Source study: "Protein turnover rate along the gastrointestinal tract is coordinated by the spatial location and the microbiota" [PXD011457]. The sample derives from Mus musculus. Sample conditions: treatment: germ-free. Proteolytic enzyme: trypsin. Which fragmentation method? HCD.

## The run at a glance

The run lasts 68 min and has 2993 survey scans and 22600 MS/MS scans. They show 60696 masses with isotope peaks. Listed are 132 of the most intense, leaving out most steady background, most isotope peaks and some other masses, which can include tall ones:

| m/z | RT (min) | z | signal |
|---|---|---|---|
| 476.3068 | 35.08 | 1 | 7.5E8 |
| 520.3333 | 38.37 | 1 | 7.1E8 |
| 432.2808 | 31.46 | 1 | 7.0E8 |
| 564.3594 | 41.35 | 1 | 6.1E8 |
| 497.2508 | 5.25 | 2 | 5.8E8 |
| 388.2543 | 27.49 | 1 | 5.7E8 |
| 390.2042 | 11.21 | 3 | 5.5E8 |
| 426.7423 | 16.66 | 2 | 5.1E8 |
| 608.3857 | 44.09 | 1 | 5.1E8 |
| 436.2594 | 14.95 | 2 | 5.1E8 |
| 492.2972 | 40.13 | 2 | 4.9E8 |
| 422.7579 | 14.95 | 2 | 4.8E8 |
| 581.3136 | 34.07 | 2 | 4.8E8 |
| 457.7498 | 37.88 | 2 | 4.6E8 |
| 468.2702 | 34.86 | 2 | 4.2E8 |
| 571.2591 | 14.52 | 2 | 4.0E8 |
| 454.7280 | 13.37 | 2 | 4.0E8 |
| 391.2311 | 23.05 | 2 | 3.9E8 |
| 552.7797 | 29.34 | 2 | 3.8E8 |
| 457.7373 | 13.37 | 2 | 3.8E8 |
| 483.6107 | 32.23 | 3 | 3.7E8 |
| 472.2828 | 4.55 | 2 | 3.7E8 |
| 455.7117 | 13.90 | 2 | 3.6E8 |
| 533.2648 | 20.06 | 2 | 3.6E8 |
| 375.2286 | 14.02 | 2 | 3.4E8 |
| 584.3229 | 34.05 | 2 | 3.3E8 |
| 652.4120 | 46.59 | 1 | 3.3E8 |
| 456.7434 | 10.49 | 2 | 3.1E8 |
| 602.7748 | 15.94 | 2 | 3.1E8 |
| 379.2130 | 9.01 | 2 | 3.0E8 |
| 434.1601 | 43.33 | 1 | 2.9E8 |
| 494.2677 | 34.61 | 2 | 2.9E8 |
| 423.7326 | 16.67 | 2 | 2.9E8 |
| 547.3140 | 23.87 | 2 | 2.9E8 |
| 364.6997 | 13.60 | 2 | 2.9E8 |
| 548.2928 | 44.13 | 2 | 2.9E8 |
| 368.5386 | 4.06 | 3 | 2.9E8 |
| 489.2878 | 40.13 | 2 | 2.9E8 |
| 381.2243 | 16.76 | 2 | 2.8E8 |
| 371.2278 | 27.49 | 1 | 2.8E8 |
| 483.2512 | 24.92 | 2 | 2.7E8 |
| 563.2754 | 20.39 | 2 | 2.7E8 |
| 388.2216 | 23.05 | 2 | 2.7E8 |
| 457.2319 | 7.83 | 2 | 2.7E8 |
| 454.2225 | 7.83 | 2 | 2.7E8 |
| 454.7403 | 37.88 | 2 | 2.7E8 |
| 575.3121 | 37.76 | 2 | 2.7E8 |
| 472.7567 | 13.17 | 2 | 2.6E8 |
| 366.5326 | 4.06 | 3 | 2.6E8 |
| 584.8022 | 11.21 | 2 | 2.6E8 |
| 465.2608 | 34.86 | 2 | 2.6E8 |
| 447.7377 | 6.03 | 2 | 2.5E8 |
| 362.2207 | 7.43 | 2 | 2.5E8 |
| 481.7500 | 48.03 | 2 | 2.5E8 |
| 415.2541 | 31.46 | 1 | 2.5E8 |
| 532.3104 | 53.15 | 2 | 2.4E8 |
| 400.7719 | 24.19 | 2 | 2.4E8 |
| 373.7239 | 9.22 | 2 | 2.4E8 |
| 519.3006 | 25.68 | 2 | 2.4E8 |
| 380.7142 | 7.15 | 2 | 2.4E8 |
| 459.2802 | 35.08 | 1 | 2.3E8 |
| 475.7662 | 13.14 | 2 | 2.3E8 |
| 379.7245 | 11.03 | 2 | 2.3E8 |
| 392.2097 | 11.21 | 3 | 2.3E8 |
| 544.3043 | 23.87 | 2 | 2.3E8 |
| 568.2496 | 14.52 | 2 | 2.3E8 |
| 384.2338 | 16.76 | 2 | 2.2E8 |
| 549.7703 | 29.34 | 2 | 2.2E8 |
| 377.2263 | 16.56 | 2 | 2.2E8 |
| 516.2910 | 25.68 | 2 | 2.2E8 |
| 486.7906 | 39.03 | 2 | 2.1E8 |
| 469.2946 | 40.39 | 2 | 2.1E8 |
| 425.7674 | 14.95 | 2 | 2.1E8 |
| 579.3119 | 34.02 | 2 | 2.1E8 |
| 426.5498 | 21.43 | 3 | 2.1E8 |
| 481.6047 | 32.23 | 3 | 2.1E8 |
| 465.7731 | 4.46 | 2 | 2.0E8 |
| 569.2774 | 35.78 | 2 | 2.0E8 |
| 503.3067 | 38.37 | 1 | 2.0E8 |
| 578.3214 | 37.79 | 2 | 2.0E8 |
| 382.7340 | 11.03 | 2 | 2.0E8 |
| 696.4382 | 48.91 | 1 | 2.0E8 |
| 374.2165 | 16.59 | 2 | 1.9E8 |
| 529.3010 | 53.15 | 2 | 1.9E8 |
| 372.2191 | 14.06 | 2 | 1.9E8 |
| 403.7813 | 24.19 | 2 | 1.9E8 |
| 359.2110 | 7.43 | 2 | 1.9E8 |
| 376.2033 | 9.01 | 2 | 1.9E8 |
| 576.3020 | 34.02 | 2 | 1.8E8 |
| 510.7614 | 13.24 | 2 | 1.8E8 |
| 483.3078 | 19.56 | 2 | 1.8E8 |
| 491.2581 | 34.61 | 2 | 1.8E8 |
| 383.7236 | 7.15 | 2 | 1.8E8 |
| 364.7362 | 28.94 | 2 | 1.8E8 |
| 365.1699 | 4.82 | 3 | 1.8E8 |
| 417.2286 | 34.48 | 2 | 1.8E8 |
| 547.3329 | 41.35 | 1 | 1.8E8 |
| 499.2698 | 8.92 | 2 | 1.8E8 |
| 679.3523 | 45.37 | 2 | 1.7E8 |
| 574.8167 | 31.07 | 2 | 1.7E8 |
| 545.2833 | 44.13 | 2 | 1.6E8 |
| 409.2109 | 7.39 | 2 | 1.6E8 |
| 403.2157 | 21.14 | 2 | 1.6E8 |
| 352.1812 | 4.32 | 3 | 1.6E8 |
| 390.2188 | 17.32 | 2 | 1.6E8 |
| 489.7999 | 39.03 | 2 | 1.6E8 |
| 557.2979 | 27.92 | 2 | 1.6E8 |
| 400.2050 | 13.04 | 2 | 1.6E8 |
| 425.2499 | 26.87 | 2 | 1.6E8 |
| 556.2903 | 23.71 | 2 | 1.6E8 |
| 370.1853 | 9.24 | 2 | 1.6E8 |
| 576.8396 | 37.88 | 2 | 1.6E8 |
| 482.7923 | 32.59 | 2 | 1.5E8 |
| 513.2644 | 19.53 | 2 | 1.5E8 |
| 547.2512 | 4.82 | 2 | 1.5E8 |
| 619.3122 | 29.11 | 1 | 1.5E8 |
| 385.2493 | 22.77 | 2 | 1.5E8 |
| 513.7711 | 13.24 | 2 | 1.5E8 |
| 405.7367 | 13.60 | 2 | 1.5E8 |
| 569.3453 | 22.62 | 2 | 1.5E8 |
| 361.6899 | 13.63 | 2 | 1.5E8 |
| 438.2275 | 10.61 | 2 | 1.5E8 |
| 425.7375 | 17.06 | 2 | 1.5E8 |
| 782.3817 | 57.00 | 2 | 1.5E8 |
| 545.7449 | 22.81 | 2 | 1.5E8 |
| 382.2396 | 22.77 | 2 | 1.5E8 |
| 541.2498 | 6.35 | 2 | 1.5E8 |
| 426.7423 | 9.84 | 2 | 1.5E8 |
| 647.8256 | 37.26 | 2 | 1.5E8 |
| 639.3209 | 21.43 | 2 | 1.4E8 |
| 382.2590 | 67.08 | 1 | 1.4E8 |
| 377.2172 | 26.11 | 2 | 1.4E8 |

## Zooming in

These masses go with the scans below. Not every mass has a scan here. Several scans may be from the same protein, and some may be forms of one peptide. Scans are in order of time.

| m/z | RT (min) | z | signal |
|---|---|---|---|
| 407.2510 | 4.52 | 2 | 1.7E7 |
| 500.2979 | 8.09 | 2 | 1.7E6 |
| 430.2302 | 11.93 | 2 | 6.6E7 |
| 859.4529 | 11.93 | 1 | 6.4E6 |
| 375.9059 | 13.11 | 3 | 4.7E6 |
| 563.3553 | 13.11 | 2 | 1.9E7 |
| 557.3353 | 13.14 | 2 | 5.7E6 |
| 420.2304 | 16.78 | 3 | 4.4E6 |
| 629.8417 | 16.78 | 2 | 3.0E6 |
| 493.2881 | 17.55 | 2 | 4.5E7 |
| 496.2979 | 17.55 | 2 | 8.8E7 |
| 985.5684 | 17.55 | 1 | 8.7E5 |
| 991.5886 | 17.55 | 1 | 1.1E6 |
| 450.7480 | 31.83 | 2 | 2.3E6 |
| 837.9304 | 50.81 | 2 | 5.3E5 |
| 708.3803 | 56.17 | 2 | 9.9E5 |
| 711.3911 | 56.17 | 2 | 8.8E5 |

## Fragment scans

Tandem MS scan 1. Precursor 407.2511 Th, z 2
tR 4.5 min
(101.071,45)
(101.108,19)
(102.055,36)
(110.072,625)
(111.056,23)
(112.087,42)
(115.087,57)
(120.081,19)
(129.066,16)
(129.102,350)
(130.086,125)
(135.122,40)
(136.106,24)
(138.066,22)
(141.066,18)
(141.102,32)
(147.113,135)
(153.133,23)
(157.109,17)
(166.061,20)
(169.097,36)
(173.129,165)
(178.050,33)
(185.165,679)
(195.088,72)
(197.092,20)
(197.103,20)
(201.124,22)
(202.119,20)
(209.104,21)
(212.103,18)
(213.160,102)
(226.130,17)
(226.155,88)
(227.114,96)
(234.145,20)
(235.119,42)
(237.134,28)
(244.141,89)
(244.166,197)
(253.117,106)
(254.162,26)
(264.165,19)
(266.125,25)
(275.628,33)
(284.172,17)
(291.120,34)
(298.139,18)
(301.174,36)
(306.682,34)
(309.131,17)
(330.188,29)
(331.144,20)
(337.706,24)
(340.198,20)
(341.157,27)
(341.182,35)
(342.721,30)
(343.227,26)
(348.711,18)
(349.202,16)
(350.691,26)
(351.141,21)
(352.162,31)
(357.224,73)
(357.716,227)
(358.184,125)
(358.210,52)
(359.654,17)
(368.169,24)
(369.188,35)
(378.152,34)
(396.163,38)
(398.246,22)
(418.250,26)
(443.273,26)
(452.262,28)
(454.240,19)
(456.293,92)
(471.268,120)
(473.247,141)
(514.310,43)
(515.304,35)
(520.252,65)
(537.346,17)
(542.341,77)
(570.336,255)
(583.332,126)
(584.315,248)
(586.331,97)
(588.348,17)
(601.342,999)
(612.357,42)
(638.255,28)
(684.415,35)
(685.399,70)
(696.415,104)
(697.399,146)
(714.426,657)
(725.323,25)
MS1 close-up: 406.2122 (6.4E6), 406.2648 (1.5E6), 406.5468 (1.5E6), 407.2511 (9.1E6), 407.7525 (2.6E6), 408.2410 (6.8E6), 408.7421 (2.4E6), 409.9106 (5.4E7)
Match: VLSRNPK
How sure: 99%
Protein: Intestinal-type alkaline phosphatase (Iap, P24822)
Interpreted peaks:
147.113: y1
244.166: y2
358.210: y3
514.310: y4
601.342: y5
301.174: y5++
714.426: y6
357.716: y6++
213.160: b2
456.293: b4
570.336: b5
129.102: y1-H2O
130.086: y1-NH3
226.155: y2-H2O
340.198: y3-H2O
341.182: y3-NH3
583.332: y5-H2O
584.315: y5-NH3
696.415: y6-H2O
697.399: y6-NH3
348.711: y6-H2O++
349.202: y6-NH3++
185.165: a2
542.341: a5
398.246: p-H2O++
173.129: int(LS-CO)
201.124: int(LS)
212.103: int(NP)
226.130: int(SR-H2O)
244.141: int(SR)
357.224: int(LSR)
358.184: int(SRN)
471.268: int(LSRN)
101.108: immonium K
112.087: immonium R-NH3

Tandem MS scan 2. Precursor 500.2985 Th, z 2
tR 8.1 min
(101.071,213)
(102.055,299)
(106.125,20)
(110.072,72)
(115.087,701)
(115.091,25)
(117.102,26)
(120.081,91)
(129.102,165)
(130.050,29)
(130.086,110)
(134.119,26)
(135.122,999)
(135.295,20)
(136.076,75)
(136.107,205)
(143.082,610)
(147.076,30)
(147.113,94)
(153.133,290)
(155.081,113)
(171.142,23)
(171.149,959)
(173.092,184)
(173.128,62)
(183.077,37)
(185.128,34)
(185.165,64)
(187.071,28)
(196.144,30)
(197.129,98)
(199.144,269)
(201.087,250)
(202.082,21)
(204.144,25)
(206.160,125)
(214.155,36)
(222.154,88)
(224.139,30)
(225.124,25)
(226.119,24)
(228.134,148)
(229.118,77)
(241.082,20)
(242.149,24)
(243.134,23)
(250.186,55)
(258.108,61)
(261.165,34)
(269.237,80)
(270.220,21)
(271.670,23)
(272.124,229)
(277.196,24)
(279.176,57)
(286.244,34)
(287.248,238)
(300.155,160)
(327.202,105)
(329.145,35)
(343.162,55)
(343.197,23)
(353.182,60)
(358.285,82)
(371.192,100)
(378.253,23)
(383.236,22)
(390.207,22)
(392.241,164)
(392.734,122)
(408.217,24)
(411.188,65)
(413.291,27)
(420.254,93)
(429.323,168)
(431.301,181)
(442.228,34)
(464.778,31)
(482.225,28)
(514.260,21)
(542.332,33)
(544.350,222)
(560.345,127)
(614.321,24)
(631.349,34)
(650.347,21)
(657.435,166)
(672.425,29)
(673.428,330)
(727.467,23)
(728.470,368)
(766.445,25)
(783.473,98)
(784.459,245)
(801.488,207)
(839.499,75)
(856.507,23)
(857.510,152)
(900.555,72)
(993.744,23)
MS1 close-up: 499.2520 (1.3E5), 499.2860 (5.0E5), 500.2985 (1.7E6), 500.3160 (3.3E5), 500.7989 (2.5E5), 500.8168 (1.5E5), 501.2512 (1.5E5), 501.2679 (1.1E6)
Match: AAEALDAAK[Label:13C(6)]K[Label:13C(6)]
How sure: 99%
Protein: Intestinal-type alkaline phosphatase (Iap, P24822) (or a close relative)
Interpreted peaks:
153.133: y1
287.248: y2
358.285: y3
429.323: y4
544.350: y5
657.435: y6
728.470: y7
857.510: y8
464.778: y9++
143.082: b2
272.124: b3
343.162: b4
135.122: y1-H2O
136.107: y1-NH3
269.237: y2-H2O
270.220: y2-NH3
839.499: y8-H2O
420.254: y8-H2O++
115.087: a2
258.108: int(DAA)
277.196: int(AAK[Label:13C(6)])
300.155: int(ALD)
371.192: int(ALDA)
102.055: immonium E

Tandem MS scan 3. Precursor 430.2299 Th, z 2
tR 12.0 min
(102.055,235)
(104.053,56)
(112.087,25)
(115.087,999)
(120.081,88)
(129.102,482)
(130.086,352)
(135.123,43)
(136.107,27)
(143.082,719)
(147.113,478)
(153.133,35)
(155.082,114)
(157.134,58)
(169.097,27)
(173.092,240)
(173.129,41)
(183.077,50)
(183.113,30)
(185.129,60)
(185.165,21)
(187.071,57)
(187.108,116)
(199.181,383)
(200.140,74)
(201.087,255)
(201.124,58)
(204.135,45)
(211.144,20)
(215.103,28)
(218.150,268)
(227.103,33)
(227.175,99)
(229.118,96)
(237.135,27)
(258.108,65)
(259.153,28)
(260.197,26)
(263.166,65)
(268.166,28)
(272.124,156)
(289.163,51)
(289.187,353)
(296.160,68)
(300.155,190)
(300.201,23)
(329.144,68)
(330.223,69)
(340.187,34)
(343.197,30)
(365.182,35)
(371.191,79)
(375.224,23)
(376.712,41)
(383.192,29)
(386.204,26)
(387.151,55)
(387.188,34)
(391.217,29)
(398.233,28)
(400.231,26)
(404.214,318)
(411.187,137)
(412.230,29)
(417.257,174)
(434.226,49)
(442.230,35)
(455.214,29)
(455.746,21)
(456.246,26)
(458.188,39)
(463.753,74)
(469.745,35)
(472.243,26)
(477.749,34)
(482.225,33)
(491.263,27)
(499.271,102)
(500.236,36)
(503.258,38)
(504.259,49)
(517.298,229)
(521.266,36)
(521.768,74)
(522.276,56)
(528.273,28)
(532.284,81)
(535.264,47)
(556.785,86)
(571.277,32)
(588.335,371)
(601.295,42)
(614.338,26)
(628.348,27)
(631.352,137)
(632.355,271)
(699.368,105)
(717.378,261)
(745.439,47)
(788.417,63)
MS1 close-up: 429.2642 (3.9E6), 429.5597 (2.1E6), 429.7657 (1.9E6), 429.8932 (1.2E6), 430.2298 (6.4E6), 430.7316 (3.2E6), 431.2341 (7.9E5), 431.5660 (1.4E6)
Compared with scan 2, the neutral mass is about 140.14 Da lighter. Recurring here: scan 2's b2 and b3. Shifted by that mass: that scan's y2 to 147.113 (y1 here), y3 to 218.150 (y2 here), y4 to 289.187 (y3 here), y5 to 404.214 (y4 here), y6 to 517.298 (y5 here).
Match: AAEALDAAK
How sure: 99%
Protein: Intestinal-type alkaline phosphatase (Iap, P24822) (or a close relative)
Interpreted peaks:
147.113: y1
218.150: y2
289.187: y3
404.214: y4
517.298: y5
259.153: y5++
588.335: y6
717.378: y7
788.417: y8
143.082: b2
272.124: b3
456.246: b5
571.277: b6
129.102: y1-H2O
130.086: y1-NH3
200.140: y2-H2O
201.124: y2-NH3
386.204: y4-H2O
387.188: y4-NH3
699.368: y7-H2O
115.087: a2
157.134: int(AL-CO)
173.092: int(AE-CO)
183.077: int(AE-H2O)
185.129: int(AL)
187.071: int(DA)
201.087: int(AE)
229.118: int(LD)
258.108: int(DAA)
300.155: int(ALD)
371.191: int(ALDA)
102.055: immonium E

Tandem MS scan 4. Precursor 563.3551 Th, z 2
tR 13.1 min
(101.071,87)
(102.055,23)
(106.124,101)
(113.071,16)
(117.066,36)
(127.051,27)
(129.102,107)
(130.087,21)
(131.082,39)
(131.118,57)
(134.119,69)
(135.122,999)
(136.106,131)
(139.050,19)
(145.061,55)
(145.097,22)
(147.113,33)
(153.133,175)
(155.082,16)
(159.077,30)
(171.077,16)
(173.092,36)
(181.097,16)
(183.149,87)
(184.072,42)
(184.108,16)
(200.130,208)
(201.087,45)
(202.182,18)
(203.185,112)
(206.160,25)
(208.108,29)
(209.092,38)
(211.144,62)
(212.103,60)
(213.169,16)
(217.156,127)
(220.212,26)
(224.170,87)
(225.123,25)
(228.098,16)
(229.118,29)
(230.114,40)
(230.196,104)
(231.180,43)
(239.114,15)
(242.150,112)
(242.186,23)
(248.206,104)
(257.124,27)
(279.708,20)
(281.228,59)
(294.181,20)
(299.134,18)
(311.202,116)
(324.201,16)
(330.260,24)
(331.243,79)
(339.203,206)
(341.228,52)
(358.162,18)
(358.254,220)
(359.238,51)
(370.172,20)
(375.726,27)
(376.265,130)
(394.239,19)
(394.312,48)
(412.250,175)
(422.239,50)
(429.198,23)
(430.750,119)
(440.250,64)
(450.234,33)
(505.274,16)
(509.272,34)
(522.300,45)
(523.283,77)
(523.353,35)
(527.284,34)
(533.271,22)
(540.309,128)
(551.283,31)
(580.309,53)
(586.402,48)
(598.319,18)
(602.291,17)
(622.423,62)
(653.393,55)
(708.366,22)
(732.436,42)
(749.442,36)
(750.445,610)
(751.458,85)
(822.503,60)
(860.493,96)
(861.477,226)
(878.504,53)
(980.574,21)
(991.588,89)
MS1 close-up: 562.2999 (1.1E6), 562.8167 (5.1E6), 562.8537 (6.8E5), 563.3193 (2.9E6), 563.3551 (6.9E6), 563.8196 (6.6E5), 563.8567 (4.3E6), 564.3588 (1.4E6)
Match: K[Label:13C(6)]LQPIQTSAK[Label:13C(6)]
How sure: 99%
Protein: Intestinal-type alkaline phosphatase (Iap, P24822)
Interpreted peaks:
153.133: y1
224.170: y2
311.202: y3
412.250: y4
540.309: y5
653.393: y6
750.445: y7
375.726: y7++
878.504: y8
991.588: y9
248.206: b2
376.265: b3
586.402: b5
135.122: y1-H2O
136.106: y1-NH3
206.160: y2-H2O
394.239: y4-H2O
522.300: y5-H2O
523.283: y5-NH3
732.436: y7-H2O
860.493: y8-H2O
861.477: y8-NH3
430.750: y8-H2O++
230.196: b2-H2O
231.180: b2-NH3
358.254: b3-H2O
359.238: b3-NH3
220.212: a2
131.082: int(SA-CO)
159.077: int(SA)
183.149: int(PI-CO)
211.144: int(PI)
212.103: int(QT-H2O)
230.114: int(QT)
242.150: int(LQ)
339.203: int(LQP)
440.250: int(PIQT)
527.284: int(PIQTS)
598.319: int(PIQTSA)
101.071: immonium Q

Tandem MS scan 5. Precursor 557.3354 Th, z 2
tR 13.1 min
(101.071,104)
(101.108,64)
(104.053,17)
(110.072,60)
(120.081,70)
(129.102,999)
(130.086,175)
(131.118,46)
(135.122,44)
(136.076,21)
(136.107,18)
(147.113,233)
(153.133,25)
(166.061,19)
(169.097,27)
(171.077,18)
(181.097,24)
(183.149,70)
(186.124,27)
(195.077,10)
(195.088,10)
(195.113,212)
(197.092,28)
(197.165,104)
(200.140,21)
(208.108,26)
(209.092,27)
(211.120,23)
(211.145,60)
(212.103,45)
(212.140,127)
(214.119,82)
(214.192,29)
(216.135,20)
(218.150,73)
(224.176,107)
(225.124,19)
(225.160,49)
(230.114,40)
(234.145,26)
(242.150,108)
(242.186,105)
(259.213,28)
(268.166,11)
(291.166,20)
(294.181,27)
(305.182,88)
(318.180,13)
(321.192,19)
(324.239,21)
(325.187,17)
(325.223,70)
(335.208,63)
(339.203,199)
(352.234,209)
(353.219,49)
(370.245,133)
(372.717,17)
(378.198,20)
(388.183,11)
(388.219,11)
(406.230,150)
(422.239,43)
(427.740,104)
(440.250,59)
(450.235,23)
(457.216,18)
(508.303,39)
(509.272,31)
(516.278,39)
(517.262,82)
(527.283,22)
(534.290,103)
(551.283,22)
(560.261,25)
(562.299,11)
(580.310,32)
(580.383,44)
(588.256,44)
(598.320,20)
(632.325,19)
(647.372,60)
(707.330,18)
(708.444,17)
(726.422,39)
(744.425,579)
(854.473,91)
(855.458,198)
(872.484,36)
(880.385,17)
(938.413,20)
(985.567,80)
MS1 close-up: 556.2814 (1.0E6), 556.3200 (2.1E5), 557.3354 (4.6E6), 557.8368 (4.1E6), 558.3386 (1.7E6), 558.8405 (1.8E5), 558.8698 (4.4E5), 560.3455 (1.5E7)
Match: KLQPIQTSAK
How sure: 99%
Protein: Intestinal-type alkaline phosphatase (Iap, P24822)
Interpreted peaks:
147.113: y1
218.150: y2
305.182: y3
406.230: y4
534.290: y5
647.372: y6
744.425: y7
372.717: y7++
872.484: y8
985.567: y9
242.186: b2
370.245: b3
580.383: b5
708.444: b6
129.102: y1-H2O
130.086: y1-NH3
200.140: y2-H2O
388.219: y4-H2O
516.278: y5-H2O
517.262: y5-NH3
726.422: y7-H2O
854.473: y8-H2O
855.458: y8-NH3
427.740: y8-H2O++
224.176: b2-H2O
225.160: b2-NH3
352.234: b3-H2O
353.219: b3-NH3
440.250: b8-NH3++
101.108: a1
214.192: a2
183.149: int(PI-CO)
211.145: int(PI)
212.103: int(QT-H2O)
230.114: int(QT)
242.150: int(LQ)
339.203: int(LQP)
388.183: int(QTSA)
527.283: int(PIQTS)
598.320: int(PIQTSA)
101.071: immonium Q

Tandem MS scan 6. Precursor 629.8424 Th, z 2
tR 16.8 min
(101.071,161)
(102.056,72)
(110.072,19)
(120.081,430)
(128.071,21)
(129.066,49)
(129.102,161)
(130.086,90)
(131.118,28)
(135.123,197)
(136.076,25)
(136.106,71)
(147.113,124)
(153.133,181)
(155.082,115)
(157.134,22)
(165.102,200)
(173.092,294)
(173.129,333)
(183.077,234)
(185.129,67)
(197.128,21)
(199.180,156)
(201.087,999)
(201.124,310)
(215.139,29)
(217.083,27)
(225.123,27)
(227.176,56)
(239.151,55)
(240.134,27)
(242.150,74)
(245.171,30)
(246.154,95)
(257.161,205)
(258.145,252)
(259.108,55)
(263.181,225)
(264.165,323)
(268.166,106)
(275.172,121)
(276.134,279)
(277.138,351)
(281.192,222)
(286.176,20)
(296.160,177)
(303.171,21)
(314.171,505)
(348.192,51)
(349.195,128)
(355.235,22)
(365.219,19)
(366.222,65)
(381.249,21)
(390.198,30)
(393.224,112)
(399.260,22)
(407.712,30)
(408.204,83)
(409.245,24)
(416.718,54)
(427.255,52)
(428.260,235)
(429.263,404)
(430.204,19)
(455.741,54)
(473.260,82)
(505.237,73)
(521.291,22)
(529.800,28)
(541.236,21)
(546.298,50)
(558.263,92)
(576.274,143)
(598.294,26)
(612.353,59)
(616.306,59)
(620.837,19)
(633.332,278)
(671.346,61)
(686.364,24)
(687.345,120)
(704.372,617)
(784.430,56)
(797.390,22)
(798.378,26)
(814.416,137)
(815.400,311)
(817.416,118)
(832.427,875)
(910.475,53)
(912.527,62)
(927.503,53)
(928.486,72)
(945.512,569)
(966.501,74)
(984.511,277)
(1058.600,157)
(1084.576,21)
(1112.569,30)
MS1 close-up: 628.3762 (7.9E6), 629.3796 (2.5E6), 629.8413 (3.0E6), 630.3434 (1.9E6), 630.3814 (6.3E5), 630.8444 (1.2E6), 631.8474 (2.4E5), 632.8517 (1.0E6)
Match: EALLQASRDQK
How sure: 99%
Protein: Moesin (Msn, P26041)
Interpreted peaks:
147.113: y1
275.172: y2
390.198: y3
546.298: y4
633.332: y5
704.372: y6
832.427: y7
416.718: y7++
945.512: y8
473.260: y8++
1058.600: y9
529.800: y9++
201.087: b2
314.171: b3
427.255: b4
984.511: b9
1112.569: b10
129.102: y1-H2O
130.086: y1-NH3
257.161: y2-H2O
258.145: y2-NH3
616.306: y5-NH3
686.364: y6-H2O
687.345: y6-NH3
814.416: y7-H2O
815.400: y7-NH3
407.712: y7-H2O++
408.204: y7-NH3++
927.503: y8-H2O
928.486: y8-NH3
521.291: y9-NH3++
183.077: b2-H2O
296.160: b3-H2O
409.245: b4-H2O
966.501: b9-H2O
102.056: a1
173.092: a2
286.176: a3
399.260: a4
1084.576: a10
620.837: p-H2O++
157.134: int(AL-CO)
185.129: int(AL)
199.180: int(LL-CO)
227.176: int(LL)
242.150: int(LQ)
355.235: int(LLQ)
430.204: int(ASRD)
101.071: immonium Q

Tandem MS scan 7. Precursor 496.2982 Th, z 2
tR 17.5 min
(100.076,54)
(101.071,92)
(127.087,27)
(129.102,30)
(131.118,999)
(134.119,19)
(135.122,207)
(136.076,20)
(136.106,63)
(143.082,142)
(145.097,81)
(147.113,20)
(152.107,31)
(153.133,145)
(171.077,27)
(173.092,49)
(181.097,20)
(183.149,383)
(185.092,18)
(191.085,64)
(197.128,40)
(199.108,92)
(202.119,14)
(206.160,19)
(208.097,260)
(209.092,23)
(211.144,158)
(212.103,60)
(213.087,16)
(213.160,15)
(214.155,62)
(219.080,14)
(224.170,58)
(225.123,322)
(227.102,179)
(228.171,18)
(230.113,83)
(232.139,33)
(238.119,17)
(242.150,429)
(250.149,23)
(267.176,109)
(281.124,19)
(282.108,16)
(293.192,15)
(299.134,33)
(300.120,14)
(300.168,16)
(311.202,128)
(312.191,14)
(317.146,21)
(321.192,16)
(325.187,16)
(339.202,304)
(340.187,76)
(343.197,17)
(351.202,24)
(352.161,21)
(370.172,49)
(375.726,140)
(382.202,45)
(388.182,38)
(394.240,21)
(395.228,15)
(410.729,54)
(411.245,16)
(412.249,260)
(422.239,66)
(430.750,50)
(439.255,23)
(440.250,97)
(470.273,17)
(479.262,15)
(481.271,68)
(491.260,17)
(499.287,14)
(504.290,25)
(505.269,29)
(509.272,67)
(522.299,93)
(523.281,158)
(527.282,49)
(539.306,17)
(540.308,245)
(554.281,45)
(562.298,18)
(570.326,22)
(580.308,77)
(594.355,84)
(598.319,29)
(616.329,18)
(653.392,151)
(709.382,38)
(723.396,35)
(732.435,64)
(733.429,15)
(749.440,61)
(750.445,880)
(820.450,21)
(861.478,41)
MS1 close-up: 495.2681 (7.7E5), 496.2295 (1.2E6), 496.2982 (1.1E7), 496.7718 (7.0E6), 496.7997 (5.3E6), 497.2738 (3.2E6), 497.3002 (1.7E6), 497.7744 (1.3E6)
Against scan 4, this peptide measures about 134.11 Da lighter. The peaks in common include scan 4's y1, y2, y3, y4, y5, y6, y7 and y7++. Shifted by that mass: that scan's b3 to 242.150 (b2 here).
Match: LQPIQTSAK[Label:13C(6)]
How sure: 99%
Protein: Intestinal-type alkaline phosphatase (Iap, P24822)
Interpreted peaks:
153.133: y1
224.170: y2
311.202: y3
412.249: y4
540.308: y5
653.392: y6
750.445: y7
375.726: y7++
242.150: b2
339.202: b3
135.122: y1-H2O
136.106: y1-NH3
206.160: y2-H2O
293.192: y3-H2O
394.240: y4-H2O
522.299: y5-H2O
523.281: y5-NH3
732.435: y7-H2O
861.478: y8-NH3
430.750: y8-H2O++
225.123: b2-NH3
321.192: b3-H2O
214.155: a2
183.149: int(PI-CO)
202.119: int(QT-CO)
211.144: int(PI)
212.103: int(QT-H2O)
230.113: int(QT)
299.134: int(QTS-H2O)
317.146: int(QTS)
325.187: int(IQT-H2O)
343.197: int(IQT)
388.182: int(QTSA)
440.250: int(PIQT)
527.282: int(PIQTS)
598.319: int(PIQTSA)
101.071: immonium Q

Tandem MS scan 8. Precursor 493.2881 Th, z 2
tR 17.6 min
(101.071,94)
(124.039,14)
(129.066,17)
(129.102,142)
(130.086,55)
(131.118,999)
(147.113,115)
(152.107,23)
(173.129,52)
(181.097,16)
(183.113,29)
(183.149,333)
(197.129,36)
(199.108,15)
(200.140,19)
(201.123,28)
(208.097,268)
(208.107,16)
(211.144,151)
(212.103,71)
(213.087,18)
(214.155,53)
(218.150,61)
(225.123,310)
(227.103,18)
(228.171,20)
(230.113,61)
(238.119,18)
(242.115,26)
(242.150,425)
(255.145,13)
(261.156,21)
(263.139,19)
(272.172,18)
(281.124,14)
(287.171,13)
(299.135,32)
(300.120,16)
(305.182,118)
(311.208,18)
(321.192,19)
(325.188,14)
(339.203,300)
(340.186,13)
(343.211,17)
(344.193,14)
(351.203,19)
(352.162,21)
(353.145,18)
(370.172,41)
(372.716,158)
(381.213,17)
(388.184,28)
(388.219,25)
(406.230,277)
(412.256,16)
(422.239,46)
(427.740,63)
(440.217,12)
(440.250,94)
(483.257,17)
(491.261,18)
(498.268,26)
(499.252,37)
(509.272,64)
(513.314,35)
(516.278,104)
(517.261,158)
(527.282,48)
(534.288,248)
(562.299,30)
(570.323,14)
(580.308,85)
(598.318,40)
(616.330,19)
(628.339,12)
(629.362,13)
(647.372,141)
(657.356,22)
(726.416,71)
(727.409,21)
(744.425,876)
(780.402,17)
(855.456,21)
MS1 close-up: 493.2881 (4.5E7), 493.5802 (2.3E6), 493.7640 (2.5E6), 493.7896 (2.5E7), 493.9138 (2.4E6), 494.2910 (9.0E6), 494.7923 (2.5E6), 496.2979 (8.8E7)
Compared with scan 7, the neutral mass is about 6.02 Da lighter. Shared peaks include scan 7's b2 and b3. Shifted by that mass: that scan's y1 to 147.113, y2 to 218.150, y3 to 305.182, y4 to 406.230, y5 to 534.288.
Match: LQPIQTSAK
How sure: 99%
Protein: Intestinal-type alkaline phosphatase (Iap, P24822)
Interpreted peaks:
147.113: y1
218.150: y2
305.182: y3
406.230: y4
534.288: y5
647.372: y6
744.425: y7
372.716: y7++
242.150: b2
339.203: b3
129.102: y1-H2O
130.086: y1-NH3
200.140: y2-H2O
201.123: y2-NH3
287.171: y3-H2O
388.219: y4-H2O
516.278: y5-H2O
517.261: y5-NH3
629.362: y6-H2O
726.416: y7-H2O
855.456: y8-NH3
427.740: y8-H2O++
225.123: b2-NH3
321.192: b3-H2O
214.155: a2
311.208: a3
183.149: int(PI-CO)
211.144: int(PI)
212.103: int(QT-H2O)
230.113: int(QT)
388.184: int(QTSA)
440.250: int(PIQT)
527.282: int(PIQTS)
598.318: int(PIQTSA)
101.071: immonium Q

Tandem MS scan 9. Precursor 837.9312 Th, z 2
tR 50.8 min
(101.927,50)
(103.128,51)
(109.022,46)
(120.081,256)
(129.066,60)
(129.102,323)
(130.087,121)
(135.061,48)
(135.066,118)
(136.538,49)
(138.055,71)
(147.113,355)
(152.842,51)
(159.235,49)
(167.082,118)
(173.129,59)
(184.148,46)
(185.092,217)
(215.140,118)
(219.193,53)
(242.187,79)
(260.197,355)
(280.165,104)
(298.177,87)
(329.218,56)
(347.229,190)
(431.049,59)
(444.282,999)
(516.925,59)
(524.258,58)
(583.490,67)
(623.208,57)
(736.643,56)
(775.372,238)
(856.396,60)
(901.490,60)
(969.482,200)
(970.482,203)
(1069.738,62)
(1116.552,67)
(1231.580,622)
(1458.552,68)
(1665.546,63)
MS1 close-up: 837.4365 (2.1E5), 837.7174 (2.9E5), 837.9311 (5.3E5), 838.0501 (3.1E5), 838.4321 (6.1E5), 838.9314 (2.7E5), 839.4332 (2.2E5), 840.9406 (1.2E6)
Match: FDIQRDPLMDPSLK
How sure: 90%
Protein: Intestinal-type alkaline phosphatase (Iap, P24822)
Interpreted peaks:
147.113: y1
260.197: y2
347.229: y3
444.282: y4
775.372: b6
1116.552: b9
1231.580: b10
129.102: y1-H2O
130.087: y1-NH3
242.187: y2-H2O
329.218: y3-H2O
167.082: int(PS-H2O)
185.092: int(PS)
280.165: int(PSL-H2O)
298.177: int(PSL)
120.081: immonium F

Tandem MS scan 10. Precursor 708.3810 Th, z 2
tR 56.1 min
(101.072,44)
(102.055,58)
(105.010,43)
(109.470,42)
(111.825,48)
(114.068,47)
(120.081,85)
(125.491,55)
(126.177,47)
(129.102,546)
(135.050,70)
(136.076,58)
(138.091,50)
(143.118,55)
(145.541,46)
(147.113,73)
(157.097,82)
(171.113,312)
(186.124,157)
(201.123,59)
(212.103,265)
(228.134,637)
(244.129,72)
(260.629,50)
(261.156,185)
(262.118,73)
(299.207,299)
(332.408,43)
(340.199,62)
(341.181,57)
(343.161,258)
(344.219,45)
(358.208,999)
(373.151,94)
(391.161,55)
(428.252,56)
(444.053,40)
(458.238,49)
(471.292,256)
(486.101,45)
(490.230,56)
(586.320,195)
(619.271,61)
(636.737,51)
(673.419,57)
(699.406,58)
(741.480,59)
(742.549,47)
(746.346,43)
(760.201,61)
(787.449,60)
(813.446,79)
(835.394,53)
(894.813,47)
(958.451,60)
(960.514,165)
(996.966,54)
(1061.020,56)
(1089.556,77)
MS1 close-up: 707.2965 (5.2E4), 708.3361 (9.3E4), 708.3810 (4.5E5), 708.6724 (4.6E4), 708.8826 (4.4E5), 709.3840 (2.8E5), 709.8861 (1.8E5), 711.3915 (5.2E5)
Match: LGGVEFNIDLPNK
How sure: 99%
Protein: Copper transport protein ATOX1 (Atox1, O08997)
Interpreted peaks:
147.113: y1
261.156: y2
358.208: y3
471.292: y4
586.320: y5
699.406: y6
813.446: y7
960.514: y8
1089.556: y9
171.113: b2
228.134: b3
129.102: y1-H2O
244.129: y2-NH3
340.199: y3-H2O
341.181: y3-NH3
143.118: a2
157.097: int(GV)
212.103: int(PN)
262.118: int(FN)
343.161: int(NID)
373.151: int(EFN-H2O)
391.161: int(EFN)
490.230: int(VEFN)
102.055: immonium E
120.081: immonium F

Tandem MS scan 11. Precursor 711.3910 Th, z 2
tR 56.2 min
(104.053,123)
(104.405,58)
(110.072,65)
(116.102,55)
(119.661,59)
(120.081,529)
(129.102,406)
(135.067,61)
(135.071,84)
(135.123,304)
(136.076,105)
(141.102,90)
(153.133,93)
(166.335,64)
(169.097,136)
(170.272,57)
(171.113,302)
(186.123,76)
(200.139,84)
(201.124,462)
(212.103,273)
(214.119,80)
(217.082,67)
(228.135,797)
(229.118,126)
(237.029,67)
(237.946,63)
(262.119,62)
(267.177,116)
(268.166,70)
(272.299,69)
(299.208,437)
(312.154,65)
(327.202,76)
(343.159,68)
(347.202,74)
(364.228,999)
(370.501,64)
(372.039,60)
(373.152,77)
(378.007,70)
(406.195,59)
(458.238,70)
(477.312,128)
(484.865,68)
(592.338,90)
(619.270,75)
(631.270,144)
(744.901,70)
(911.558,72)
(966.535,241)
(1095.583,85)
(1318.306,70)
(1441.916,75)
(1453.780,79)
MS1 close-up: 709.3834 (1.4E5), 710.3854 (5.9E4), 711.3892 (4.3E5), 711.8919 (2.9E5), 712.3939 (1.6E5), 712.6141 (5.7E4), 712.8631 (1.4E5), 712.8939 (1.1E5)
Relative to scan 10, the neutral mass is about 6.02 Da heavier. Shared peaks include scan 10's b2 and b3. Shifted by that mass: that scan's y1 to 153.133, y2 to 267.177, y3 to 364.228, y4 to 477.312, y5 to 592.338.
Match: LGGVEFNIDLPNK[Label:13C(6)]
How sure: 99%
Protein: Copper transport protein ATOX1 (Atox1, O08997)
Interpreted peaks:
153.133: y1
267.177: y2
364.228: y3
477.312: y4
592.338: y5
966.535: y8
1095.583: y9
171.113: b2
228.135: b3
327.202: b4
135.123: y1-H2O
347.202: y3-NH3
200.139: a3
299.208: a4
201.124: int(VE-CO)
212.103: int(PN)
214.119: int(GGV)
229.118: int(VE)
262.119: int(FN)
343.159: int(NID)
120.081: immonium F

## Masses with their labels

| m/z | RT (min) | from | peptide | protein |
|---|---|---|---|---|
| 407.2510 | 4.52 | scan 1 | VLSRNPK | Iap |
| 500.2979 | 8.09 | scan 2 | AAEALDAAK[Label:13C(6)]K[Label:13C(6)] | Iap (or a close relative) |
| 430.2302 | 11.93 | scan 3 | AAEALDAAK | Iap (or a close relative) |
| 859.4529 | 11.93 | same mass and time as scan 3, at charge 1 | AAEALDAAK | Iap (or a close relative) |
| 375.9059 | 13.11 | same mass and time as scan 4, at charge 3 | K[Label:13C(6)]LQPIQTSAK[Label:13C(6)] | Iap |
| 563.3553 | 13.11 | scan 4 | K[Label:13C(6)]LQPIQTSAK[Label:13C(6)] | Iap |
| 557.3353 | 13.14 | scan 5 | KLQPIQTSAK | Iap |
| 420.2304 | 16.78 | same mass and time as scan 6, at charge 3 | EALLQASRDQK | Msn |
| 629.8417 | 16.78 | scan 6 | EALLQASRDQK | Msn |
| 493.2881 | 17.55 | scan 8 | LQPIQTSAK | Iap |
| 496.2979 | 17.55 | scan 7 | LQPIQTSAK[Label:13C(6)] | Iap |
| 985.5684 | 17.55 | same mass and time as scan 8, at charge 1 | LQPIQTSAK | Iap |
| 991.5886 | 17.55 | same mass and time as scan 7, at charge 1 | LQPIQTSAK[Label:13C(6)] | Iap |
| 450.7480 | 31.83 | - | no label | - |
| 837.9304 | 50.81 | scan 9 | FDIQRDPLMDPSLK | Iap |
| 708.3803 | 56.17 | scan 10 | LGGVEFNIDLPNK | Atox1 |
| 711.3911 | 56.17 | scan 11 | LGGVEFNIDLPNK[Label:13C(6)] | Atox1 |

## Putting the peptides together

- Scans 1, 2, 3, 4, 5, 7, 8 and 9: 6 peptides of Intestinal-type alkaline phosphatase (Iap, P24822). These scans cover residues 35-53, 295-308 and 317-323 of its 559 residues. 2 of the peptides could also come from a close relative.